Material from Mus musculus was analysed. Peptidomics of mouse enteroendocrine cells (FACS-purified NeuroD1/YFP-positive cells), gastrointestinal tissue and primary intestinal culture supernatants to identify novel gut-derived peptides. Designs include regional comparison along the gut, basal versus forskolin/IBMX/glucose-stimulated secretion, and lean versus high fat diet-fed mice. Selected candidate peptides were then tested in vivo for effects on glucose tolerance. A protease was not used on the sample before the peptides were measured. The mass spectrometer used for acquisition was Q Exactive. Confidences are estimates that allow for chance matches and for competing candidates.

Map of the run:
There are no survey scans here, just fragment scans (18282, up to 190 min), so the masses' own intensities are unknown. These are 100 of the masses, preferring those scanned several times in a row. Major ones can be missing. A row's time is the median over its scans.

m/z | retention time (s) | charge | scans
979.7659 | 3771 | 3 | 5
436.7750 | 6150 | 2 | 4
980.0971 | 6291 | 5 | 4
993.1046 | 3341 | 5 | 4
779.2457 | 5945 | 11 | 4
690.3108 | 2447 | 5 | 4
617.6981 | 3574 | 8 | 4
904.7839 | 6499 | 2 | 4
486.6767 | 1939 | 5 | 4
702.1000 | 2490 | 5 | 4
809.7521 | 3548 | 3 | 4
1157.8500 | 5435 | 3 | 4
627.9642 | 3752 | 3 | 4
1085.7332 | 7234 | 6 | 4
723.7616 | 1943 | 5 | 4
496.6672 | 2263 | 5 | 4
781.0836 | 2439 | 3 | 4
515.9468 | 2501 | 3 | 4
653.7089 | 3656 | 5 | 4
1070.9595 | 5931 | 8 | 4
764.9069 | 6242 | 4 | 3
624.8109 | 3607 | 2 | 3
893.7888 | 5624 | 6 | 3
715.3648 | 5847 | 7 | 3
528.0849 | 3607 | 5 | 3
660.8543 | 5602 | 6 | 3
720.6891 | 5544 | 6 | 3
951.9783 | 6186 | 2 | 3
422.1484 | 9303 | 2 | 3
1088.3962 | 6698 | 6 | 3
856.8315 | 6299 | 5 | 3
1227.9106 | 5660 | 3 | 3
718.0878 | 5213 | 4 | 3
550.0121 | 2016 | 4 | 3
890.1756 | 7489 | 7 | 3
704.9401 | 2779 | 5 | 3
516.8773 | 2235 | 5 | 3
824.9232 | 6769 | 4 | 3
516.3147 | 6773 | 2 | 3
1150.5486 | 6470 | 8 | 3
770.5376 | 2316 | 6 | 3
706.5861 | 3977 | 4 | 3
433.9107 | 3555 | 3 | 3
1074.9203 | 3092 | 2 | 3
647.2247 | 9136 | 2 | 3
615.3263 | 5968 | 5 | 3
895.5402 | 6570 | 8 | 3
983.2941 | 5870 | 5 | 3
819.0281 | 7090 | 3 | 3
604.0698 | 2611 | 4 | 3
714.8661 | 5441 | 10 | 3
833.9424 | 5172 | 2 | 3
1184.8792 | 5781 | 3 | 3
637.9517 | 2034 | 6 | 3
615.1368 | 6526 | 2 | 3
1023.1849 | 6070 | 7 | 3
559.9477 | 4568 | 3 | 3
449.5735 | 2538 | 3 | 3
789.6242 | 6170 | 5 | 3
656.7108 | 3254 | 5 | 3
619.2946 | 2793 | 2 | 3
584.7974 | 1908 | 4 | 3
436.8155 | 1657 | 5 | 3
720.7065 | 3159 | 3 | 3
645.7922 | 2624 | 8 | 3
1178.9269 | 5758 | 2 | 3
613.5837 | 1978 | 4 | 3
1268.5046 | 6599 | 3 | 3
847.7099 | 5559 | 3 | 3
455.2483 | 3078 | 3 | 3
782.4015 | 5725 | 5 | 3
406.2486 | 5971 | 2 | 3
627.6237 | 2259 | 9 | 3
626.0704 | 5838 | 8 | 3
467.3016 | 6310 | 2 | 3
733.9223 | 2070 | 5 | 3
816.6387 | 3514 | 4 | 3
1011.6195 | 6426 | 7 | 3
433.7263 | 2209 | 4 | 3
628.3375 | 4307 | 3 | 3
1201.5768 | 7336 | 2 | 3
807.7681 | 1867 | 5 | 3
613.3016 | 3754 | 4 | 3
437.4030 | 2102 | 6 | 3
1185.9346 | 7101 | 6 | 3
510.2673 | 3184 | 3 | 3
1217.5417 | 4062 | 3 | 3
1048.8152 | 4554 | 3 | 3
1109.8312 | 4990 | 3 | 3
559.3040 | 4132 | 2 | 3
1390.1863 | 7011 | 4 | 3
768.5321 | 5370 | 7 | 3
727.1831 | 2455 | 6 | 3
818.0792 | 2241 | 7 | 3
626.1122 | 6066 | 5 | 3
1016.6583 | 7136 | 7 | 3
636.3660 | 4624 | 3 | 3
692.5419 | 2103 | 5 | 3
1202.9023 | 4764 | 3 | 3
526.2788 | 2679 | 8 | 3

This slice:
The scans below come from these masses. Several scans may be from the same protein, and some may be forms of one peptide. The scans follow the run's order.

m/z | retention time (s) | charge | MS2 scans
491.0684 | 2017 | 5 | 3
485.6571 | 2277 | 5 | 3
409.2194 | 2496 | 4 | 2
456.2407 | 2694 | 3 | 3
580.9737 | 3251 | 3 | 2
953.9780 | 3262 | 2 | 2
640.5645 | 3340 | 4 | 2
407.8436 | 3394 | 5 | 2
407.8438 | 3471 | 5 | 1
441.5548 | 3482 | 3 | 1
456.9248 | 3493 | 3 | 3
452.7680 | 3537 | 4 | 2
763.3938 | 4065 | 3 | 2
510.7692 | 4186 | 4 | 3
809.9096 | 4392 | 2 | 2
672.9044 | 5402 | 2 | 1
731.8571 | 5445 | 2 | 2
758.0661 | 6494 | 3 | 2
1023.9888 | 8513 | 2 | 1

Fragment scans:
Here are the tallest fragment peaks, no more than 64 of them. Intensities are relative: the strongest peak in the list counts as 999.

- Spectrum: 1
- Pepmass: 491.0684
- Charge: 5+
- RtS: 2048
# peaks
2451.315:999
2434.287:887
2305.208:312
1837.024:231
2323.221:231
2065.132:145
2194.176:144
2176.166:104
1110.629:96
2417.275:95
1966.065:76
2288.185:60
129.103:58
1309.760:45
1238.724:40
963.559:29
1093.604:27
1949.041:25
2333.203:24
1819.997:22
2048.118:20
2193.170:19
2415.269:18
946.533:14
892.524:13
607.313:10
What it could be:
1. KEEVEFRSHAKFAGPRPRGPR, probability 99%
Protein: Gastric inhibitory polypeptide (Gip, P48756)
Peak labels: 892.524 = y8, 963.559 = y9, 1110.629 = y10, 1238.724 = y11, 1309.760 = y12, 1837.024 = y16, 1966.065 = y17, 2065.132 = y18, 2194.176 = y19, 2323.221 = y20, 946.533 = y9-NH3, 1093.604 = y10-NH3, 1819.997 = y16-NH3, 2048.118 = y18-NH3, 2176.166 = y19-H2O, 2305.208 = y20-H2O, 2451.315 = prec

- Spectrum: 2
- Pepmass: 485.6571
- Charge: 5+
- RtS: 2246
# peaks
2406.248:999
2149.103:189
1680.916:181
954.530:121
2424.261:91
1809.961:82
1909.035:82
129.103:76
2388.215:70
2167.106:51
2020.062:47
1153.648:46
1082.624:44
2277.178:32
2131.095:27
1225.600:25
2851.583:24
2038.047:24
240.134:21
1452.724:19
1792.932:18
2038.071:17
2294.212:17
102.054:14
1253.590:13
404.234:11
What it could be:
1. EKEEVEFRSHAKFAGPRPRGP, probability 90%
Protein: Gastric inhibitory polypeptide (Gip, P48756)
Peak labels: 404.234 = y8(2+), 954.530 = y9, 1082.624 = y10, 1153.648 = y11, 1680.916 = y15, 1809.961 = y16, 1909.035 = y17, 2038.071 = y18, 2167.106 = y19, 1792.932 = y16-NH3, 2020.062 = y18-H2O, 2149.103 = y19-H2O, 2277.178 = y20-H2O, 240.134 = b2-H2O, 1253.590 = b10-H2O, 1452.724 = b12-H2O, 102.054 = a1, 2424.261 = prec

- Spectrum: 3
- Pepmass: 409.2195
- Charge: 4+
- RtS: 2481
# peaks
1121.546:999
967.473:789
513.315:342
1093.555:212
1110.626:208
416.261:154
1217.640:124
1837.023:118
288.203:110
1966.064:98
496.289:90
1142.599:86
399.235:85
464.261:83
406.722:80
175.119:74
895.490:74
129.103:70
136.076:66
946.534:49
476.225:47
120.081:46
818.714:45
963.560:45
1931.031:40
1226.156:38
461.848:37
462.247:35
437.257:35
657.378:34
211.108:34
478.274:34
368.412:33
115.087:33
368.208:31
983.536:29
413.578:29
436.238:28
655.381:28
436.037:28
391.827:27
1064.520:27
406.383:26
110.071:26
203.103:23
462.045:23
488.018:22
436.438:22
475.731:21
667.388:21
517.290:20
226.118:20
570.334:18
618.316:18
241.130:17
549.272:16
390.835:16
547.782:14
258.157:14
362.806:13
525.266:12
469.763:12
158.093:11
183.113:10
What it could be:
1. TRAYGFRDPGPQLR, probability 99%
Protein: Chromogranin-A (Chga, P26339)
Peak labels: 175.119 = y1, 288.203 = y2, 416.261 = y3, 513.315 = y4, 570.334 = y5, 667.388 = y6, 469.763 = y8(2+), 1142.599 = y10, 258.157 = b2, 549.272 = b5, 967.473 = b8, 1064.520 = b9, 1121.546 = b10, 158.093 = y1-NH3, 399.235 = y3-NH3, 496.289 = y4-NH3, 241.130 = b2-NH3, 475.731 = b8-NH3(2+), 1093.555 = a10, 226.118 = internal PQ, 476.225 = internal GFRD, 120.081 = immonium F, 136.076 = immonium Y

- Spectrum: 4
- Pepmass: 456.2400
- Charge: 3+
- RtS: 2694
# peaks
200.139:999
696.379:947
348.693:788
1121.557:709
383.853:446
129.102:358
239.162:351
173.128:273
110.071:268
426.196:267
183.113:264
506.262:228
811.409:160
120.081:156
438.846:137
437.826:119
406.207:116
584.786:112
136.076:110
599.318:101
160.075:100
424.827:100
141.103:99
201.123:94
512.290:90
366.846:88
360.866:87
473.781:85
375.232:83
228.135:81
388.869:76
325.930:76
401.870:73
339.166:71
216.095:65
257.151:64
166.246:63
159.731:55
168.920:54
What it could be:
1. NLQSLDPSHRIS, probability 99%
Protein: Cholecystokinin (Cck, P09240)
Peak labels: 375.232 = y3, 512.290 = y4, 599.318 = y5, 696.379 = y6, 348.693 = y6(2+), 811.409 = y7, 406.207 = y7(2+), 506.262 = y9(2+), 228.135 = b2, 201.123 = y2-H2O, 1121.557 = y10-H2O, 339.166 = b3-NH3, 426.196 = b4-NH3, 200.139 = a2, 110.071 = immonium H

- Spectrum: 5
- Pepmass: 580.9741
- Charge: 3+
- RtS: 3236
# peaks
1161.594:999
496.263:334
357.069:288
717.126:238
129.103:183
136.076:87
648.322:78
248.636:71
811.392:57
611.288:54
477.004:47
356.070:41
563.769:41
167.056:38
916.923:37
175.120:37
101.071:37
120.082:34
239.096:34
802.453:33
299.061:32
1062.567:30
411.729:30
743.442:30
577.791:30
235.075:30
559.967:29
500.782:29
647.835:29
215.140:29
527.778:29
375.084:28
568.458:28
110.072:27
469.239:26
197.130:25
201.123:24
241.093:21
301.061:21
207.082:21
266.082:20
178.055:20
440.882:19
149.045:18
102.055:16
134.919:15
What it could be:
1. M[Oxidation]SVLKNLQSLDPSHR, probability 99%
Protein: Cholecystokinin (Cck, P09240)
Peak labels: 175.120 = y1, 496.263 = y4, 248.636 = y4(2+), 611.288 = y5, 811.392 = y7, 647.835 = y11(2+), 235.075 = b2, 802.453 = b7, 207.082 = a2, 101.071 = immonium Q, 110.072 = immonium H

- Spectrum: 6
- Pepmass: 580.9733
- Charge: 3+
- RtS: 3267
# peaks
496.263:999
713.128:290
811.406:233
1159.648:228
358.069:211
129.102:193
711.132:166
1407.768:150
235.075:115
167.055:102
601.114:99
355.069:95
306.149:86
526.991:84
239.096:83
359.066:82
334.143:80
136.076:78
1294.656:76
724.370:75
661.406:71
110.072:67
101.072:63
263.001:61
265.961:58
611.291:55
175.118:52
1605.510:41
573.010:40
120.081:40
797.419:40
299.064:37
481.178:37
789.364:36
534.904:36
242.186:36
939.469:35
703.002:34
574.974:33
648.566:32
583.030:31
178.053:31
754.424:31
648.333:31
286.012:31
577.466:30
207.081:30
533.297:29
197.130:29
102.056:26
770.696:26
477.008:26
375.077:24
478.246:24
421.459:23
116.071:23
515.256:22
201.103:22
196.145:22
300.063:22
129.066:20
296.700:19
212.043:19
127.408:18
The same precursor as scan 5. Recurring here: scan 5's b2, y1, y4, y5 and y7.
What it could be:
1. M[Oxidation]SVLKNLQSLDPSHR, probability 99%
Protein: Cholecystokinin (Cck, P09240)
Peak labels: 175.118 = y1, 496.263 = y4, 611.291 = y5, 306.149 = y5(2+), 724.370 = y6, 811.406 = y7, 939.469 = y8, 1407.768 = y12, 235.075 = b2, 334.143 = b3, 207.081 = a2, 574.974 = prec-H2O(3+), 242.186 = internal LK, 101.072 = immonium Q, 110.072 = immonium H

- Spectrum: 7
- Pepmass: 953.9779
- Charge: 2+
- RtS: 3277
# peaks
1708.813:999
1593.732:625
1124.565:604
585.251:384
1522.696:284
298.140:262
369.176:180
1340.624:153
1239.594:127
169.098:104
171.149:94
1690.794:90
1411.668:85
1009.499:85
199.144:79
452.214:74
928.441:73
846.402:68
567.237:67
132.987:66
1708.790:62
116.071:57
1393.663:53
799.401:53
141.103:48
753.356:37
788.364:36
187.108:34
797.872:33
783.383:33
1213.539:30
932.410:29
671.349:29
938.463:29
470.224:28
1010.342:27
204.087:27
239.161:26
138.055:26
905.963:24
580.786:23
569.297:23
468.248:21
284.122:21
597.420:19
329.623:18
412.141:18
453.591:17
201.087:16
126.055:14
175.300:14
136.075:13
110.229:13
What it could be:
1. VVPAEATDPVEQRAQEAP, probability 99%
Protein: Cholecystokinin (Cck, P09240)
Peak labels: 116.071 = y1, 187.108 = y2, 671.349 = y6, 799.401 = y7, 928.441 = y8, 1124.565 = y10, 1239.594 = y11, 1340.624 = y12, 1411.668 = y13, 1708.813 = y16, 199.144 = b2, 783.383 = b8, 169.098 = y2-H2O, 298.140 = y3-H2O, 1009.499 = y9-H2O, 1393.663 = y13-H2O, 1522.696 = y14-H2O, 1593.732 = y15-H2O, 797.872 = y15-NH3(2+), 1690.794 = y16-H2O, 846.402 = y16-NH3(2+), 171.149 = a2, 201.087 = internal AE, 369.176 = internal PAEA, 470.224 = internal PAEAT, 585.251 = internal PAEATD

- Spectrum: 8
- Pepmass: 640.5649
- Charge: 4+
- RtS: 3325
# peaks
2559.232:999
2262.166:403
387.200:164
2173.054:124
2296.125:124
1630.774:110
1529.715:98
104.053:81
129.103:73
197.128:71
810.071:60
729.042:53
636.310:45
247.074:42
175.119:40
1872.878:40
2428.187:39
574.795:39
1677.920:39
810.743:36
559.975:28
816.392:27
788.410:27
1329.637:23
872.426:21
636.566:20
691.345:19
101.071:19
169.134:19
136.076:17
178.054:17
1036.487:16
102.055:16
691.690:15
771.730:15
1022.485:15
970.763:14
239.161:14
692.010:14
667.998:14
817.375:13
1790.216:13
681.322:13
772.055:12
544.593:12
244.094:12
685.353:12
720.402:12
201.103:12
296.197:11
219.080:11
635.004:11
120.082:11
What it could be:
1. MDQLAKELTAEKRLEGEDDPDR, probability 99%
Protein: Chromogranin-A (Chga, P26339)
Peak labels: 175.119 = y1, 387.200 = y3, 1329.637 = y11, 1529.715 = y13, 1630.774 = y14, 872.426 = y15(2+), 1872.878 = y16, 691.345 = y18(3+), 729.042 = y19(3+), 771.730 = y20(3+), 2428.187 = y21, 810.071 = y21(3+), 247.074 = b2, 816.392 = b7, 2173.054 = b19, 2296.125 = y20-NH3, 219.080 = a2, 636.310 = prec-NH3(4+), 2559.232 = prec, 101.071 = immonium Q, 102.055 = immonium E, 104.053 = immonium M, 636.566 = prec-NH3(4+) iso1

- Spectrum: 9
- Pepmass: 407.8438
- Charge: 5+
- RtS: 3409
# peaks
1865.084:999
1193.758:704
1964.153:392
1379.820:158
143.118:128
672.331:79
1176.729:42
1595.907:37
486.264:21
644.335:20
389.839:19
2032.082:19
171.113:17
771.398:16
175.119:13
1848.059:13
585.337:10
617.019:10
What it could be:
1. AVLRTDGEPRARLGALLAR, probability 90%
Protein: Cholecystokinin (Cck, P09240)
Peak labels: 175.119 = y1, 1193.758 = y11, 1379.820 = y13, 1595.907 = y15, 1865.084 = y17, 1964.153 = y18, 171.113 = b2, 1176.729 = y11-NH3, 1848.059 = y17-NH3, 143.118 = a2, 486.264 = internal LRTD

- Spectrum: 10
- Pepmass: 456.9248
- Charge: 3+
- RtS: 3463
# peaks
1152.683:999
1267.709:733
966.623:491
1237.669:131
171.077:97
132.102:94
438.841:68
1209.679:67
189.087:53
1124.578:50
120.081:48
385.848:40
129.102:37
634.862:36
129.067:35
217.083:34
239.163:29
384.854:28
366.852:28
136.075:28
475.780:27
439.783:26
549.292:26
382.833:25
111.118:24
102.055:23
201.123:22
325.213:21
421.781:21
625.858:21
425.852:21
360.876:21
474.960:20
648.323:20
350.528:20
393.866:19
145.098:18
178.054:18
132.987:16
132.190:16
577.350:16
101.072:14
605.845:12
What it could be:
1. TDGEPRARLGALL, probability 90%
Protein: Cholecystokinin (Cck, P09240)
Peak labels: 132.102 = y1, 966.623 = y9, 1152.683 = y11, 1267.709 = y12, 217.083 = b2, 1124.578 = b11, 1237.669 = b12, 189.087 = a2, 101.072 = internal GA-CO, 129.067 = internal GA, 102.055 = immonium E

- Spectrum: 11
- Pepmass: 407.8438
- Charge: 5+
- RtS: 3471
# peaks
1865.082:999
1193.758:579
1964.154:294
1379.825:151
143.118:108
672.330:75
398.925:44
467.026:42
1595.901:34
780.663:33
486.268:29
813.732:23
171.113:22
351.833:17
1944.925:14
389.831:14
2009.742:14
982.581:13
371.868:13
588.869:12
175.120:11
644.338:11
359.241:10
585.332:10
The same precursor as scan 9. Recurring here: that scan's b2, y1, y11, y13, y15, y17 and y18.
What it could be:
1. AVLRTDGEPRARLGALLAR, probability 90%
Protein: Cholecystokinin (Cck, P09240)
Peak labels: 175.120 = y1, 359.241 = y3, 1193.758 = y11, 1379.825 = y13, 1595.901 = y15, 1865.082 = y17, 1964.154 = y18, 982.581 = y18(2+), 171.113 = b2, 588.869 = y11-NH3(2+), 143.118 = a2, 486.268 = internal LRTD

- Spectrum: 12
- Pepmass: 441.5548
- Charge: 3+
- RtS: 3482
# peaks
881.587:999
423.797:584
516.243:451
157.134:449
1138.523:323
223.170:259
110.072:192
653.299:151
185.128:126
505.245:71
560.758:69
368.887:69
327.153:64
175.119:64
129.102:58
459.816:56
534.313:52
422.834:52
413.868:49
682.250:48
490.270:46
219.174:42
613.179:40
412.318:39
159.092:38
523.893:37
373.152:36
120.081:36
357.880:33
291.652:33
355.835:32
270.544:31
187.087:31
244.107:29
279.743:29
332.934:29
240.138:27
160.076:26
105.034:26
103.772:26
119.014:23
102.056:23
What it could be:
1. ALEGWLHPEDR, probability 95%
Protein: Appetite-regulating hormone (Ghrl, Q9EQX0)
Peak labels: 175.119 = y1, 516.243 = y4, 653.299 = y5, 327.153 = y5(2+), 505.245 = y8(2+), 1138.523 = y9, 185.128 = b2, 560.758 = y9-H2O(2+), 157.134 = a2, 244.107 = internal GW, 373.152 = internal EGW, 102.056 = immonium E, 110.072 = immonium H, 159.092 = immonium W

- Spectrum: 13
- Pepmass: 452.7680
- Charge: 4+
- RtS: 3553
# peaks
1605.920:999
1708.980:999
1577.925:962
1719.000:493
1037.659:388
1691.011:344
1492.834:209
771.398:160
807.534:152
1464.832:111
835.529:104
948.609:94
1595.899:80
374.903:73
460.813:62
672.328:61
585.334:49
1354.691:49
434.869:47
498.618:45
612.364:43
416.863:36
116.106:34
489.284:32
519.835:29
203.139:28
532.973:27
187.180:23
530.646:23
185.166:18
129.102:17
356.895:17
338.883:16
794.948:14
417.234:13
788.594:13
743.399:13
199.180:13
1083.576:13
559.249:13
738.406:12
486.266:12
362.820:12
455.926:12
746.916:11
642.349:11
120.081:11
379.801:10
What it could be:
1. VLRTDGEPRARLGALLA, probability 99%
Protein: Cholecystokinin (Cck, P09240)
Peak labels: 203.139 = y2, 1037.659 = y10, 612.364 = y12(2+), 1595.899 = y15, 1708.980 = y16, 585.334 = b5, 771.398 = b7, 1492.834 = b14, 746.916 = b14(2+), 1605.920 = b15, 1719.000 = b16, 738.406 = b14-NH3(2+), 794.948 = b15-NH3(2+), 185.166 = a2, 743.399 = a7, 1464.832 = a14, 1577.925 = a15, 1691.011 = a16, 486.266 = internal LRTD

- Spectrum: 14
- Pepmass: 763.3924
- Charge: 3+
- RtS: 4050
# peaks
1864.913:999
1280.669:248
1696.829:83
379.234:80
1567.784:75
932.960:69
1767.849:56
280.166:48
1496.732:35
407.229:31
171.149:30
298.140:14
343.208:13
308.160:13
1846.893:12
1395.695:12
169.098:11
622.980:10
What it could be:
1. QPVVPAEATDPVEQRAQEAPR, probability 90%
Protein: Cholecystokinin (Cck, P09240)
Peak labels: 343.208 = y3, 1280.669 = y11, 1395.695 = y12, 1496.732 = y13, 1567.784 = y14, 1696.829 = y15, 1767.849 = y16, 1864.913 = y17, 932.960 = y17(2+), 1846.893 = y17-H2O, 308.160 = b3-NH3, 407.229 = b4-NH3, 169.098 = internal PA, 298.140 = internal PAE

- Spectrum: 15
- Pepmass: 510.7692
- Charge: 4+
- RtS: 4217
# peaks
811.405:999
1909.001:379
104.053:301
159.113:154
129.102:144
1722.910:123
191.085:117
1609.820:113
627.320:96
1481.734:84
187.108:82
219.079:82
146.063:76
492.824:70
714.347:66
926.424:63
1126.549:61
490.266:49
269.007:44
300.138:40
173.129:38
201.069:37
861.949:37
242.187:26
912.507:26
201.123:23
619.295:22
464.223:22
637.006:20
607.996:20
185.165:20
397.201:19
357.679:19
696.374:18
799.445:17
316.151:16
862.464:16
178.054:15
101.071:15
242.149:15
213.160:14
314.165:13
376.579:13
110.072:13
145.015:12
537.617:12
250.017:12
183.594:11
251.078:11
What it could be:
1. MSVLKNLQSLDPSHRISD, probability 99%
Protein: Cholecystokinin (Cck, P09240)
Peak labels: 490.266 = y4, 627.320 = y5, 314.165 = y5(2+), 714.347 = y6, 357.679 = y6(2+), 811.405 = y7, 926.424 = y8, 1126.549 = y10, 1481.734 = y13, 1609.820 = y14, 1722.910 = y15, 861.949 = y15(2+), 607.996 = y16(3+), 1909.001 = y17, 637.006 = y17(3+), 219.079 = b2, 316.151 = y3-H2O, 397.201 = y7-H2O(2+), 619.295 = y11-NH3(2+), 201.069 = b2-H2O, 300.138 = b3-H2O, 191.085 = a2, 159.113 = internal SV-CO, 173.129 = internal SL-CO, 185.165 = internal VL-CO, 187.108 = internal SV, 201.123 = internal SL, 213.160 = internal VL, 242.149 = internal LQ, 242.187 = internal LK, 101.071 = immonium Q, 104.053 = immonium M, 110.072 = immonium H

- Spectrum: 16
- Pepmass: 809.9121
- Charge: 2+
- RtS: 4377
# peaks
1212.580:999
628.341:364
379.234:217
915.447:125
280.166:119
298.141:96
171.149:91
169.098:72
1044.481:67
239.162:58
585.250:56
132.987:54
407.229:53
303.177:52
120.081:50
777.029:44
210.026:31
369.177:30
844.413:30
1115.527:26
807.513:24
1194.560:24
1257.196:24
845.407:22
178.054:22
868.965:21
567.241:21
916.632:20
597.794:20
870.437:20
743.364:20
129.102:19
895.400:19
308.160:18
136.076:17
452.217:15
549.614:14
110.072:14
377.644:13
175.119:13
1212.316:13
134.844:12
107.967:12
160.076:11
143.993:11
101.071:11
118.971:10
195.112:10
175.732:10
What it could be:
1. [Gln->pyro-Glu]-QPVVPAEATDPVEQR, probability 90%
Protein: Cholecystokinin (Cck, P09240)
Peak labels: 175.119 = y1, 303.177 = y2, 628.341 = y5, 743.364 = y6, 844.413 = y7, 915.447 = y8, 1044.481 = y9, 1115.527 = y10, 1212.580 = y11, 308.160 = b3, 407.229 = b4, 1194.560 = y11-H2O, 597.794 = y11-H2O(2+), 280.166 = a3, 379.234 = a4, 169.098 = internal PA, 298.141 = internal PAE, 369.177 = internal PAEA, 585.250 = internal PAEATD, 101.071 = immonium Q

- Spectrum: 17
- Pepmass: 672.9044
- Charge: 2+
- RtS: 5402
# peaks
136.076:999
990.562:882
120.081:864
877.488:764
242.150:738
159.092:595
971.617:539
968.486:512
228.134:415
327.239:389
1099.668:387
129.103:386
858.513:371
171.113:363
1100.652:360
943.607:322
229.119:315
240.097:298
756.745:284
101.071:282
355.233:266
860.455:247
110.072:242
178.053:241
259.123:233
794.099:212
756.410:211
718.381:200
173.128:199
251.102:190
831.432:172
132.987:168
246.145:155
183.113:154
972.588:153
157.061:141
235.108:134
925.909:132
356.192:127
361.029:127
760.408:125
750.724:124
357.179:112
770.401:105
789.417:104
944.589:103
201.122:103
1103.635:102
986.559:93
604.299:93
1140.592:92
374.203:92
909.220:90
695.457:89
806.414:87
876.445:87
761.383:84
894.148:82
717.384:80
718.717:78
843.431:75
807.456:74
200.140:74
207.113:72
What it could be:
1. LGALLARYIQQV, probability 99%
Protein: Cholecystokinin (Cck, P09240)
Peak labels: 246.145 = y2, 374.203 = y3, 877.488 = y7, 171.113 = b2, 242.150 = b3, 355.233 = b4, 695.457 = b7, 858.513 = b8, 1099.668 = b10, 228.134 = y2-H2O, 229.119 = y2-NH3, 356.192 = y3-H2O, 357.179 = y3-NH3, 860.455 = y7-NH3, 327.239 = a4, 101.071 = immonium Q, 136.076 = immonium Y

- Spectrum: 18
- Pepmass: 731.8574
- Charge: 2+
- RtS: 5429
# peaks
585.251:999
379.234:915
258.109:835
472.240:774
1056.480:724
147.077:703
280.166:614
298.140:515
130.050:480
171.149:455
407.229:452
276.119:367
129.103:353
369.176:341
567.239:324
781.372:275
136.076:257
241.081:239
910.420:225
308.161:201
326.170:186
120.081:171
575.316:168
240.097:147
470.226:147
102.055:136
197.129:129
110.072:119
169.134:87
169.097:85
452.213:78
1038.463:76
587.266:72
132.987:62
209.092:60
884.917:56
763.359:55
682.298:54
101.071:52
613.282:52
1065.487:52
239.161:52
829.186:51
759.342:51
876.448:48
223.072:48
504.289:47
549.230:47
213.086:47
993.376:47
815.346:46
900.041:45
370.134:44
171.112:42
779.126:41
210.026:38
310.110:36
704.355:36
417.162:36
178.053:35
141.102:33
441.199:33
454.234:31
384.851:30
Relative to scan 16, the neutral mass is about 156.11 Da lighter. Recurring here: scan 16's b3 and b4. Shifted by that mass: scan 16's y5 to 472.240 (y4 here), y6 to 587.266 (y5 here), y8 to 759.342 (y7 here), y11 to 1056.480 (y10 here).
What it could be:
1. [Gln->pyro-Glu]-QPVVPAEATDPVEQ, probability 99%
Protein: Cholecystokinin (Cck, P09240)
Peak labels: 147.077 = y1, 276.119 = y2, 472.240 = y4, 587.266 = y5, 759.342 = y7, 1056.480 = y10, 209.092 = b2, 308.161 = b3, 407.229 = b4, 504.289 = b5, 575.316 = b6, 704.355 = b7, 876.448 = b9, 130.050 = y1-NH3, 258.109 = y2-H2O, 454.234 = y4-H2O, 1038.463 = y10-H2O, 280.166 = a3, 379.234 = a4, 141.102 = internal PA-CO, 169.097 = internal PA, 169.134 = internal PV-CO, 197.129 = internal PV, 213.086 = internal DP, 298.140 = internal PAE, 326.170 = internal PVE, 369.176 = internal PAEA, 417.162 = internal EATD, 441.199 = internal DPVE, 470.226 = internal PAEAT, 585.251 = internal PAEATD, 101.071 = immonium Q, 102.055 = immonium E

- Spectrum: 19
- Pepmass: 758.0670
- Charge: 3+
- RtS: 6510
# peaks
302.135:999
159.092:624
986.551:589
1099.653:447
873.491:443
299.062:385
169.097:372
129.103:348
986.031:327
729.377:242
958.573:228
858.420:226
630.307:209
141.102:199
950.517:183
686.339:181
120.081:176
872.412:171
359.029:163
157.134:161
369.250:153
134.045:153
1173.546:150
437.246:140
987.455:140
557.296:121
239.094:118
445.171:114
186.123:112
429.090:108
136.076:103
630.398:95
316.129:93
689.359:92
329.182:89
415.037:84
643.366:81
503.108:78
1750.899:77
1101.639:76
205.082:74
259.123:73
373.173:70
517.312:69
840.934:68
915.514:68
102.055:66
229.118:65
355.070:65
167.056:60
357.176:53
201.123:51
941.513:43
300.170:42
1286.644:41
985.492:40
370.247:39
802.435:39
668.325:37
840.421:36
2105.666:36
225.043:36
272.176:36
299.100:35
What it could be:
1. ALGKFLQDILWEEVKEAPAD, probability 99%
Protein: Appetite-regulating hormone (Ghrl, Q9EQX0)
Peak labels: 134.045 = y1, 205.082 = y2, 302.135 = y3, 373.173 = y4, 630.307 = y6, 729.377 = y7, 858.420 = y8, 987.455 = y9, 1173.546 = y10, 1286.644 = y11, 370.247 = b4, 517.312 = b5, 630.398 = b6, 873.491 = b8, 437.246 = b8(2+), 1099.653 = b10, 643.366 = b11(2+), 950.517 = b16(2+), 986.031 = b17(2+), 840.421 = y8-H2O, 941.513 = b16-H2O(2+), 157.134 = a2, 141.102 = internal AP-CO, 169.097 = internal AP, 186.123 = internal GK, 201.123 = internal DI-CO, 229.118 = internal DI, 272.176 = internal LW-CO, 300.170 = internal LW, 316.129 = internal WE, 329.182 = internal KEA, 357.176 = internal LQD, 445.171 = internal WEE, 102.055 = immonium E, 120.081 = immonium F, 159.092 = immonium W

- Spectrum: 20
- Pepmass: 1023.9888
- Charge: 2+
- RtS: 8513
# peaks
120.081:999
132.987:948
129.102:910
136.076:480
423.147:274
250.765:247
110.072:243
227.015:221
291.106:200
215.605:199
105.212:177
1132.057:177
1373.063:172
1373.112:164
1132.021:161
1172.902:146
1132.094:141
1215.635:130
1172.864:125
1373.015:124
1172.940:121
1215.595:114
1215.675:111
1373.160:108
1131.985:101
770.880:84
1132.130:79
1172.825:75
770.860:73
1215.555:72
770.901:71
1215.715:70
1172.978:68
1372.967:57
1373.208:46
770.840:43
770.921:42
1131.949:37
What it could be: no confident match

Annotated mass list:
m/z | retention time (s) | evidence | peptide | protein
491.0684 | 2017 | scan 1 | KEEVEFRSHAKFAGPRPRGPR | Gip
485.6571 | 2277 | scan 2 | EKEEVEFRSHAKFAGPRPRGP | Gip
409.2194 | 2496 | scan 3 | TRAYGFRDPGPQLR | Chga
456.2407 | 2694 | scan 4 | NLQSLDPSHRIS | Cck
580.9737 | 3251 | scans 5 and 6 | M[Oxidation]SVLKNLQSLDPSHR | Cck
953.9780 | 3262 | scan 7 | VVPAEATDPVEQRAQEAP | Cck
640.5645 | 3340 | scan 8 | MDQLAKELTAEKRLEGEDDPDR | Chga
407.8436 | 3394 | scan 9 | AVLRTDGEPRARLGALLAR | Cck
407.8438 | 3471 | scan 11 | AVLRTDGEPRARLGALLAR | Cck
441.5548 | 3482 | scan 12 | ALEGWLHPEDR | Ghrl
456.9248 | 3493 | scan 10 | TDGEPRARLGALL | Cck
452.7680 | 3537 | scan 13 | VLRTDGEPRARLGALLA | Cck
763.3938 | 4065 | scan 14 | QPVVPAEATDPVEQRAQEAPR | Cck
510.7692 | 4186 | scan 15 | MSVLKNLQSLDPSHRISD | Cck
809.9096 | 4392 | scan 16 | [Gln->pyro-Glu]-QPVVPAEATDPVEQR | Cck
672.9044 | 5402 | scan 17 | LGALLARYIQQV | Cck
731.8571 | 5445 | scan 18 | [Gln->pyro-Glu]-QPVVPAEATDPVEQ | Cck
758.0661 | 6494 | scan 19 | ALGKFLQDILWEEVKEAPAD | Ghrl
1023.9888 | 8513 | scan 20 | no label | -

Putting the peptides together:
- Scans 1 and 2: 2 peptides of Gastric inhibitory polypeptide (Gip, P48756). These scans cover residues 22-43 of its 144 residues.
- Scans 3 and 8: 2 peptides of Chromogranin-A (Chga, P26339). These scans cover residues 361-382 and 390-403 of its 463 residues.
- Scans 4, 5, 6, 7, 9, 10, 11, 13, 14, 15, 16, 17 and 18: 11 peptides of Cholecystokinin (Cck, P09240). These scans cover residues 21-41, 46-69 and 77-94 of its 115 residues.
- Scans 12 and 19: 2 peptides of Appetite-regulating hormone (Ghrl, Q9EQX0). These scans cover residues 52-62 and 97-116 of its 117 residues.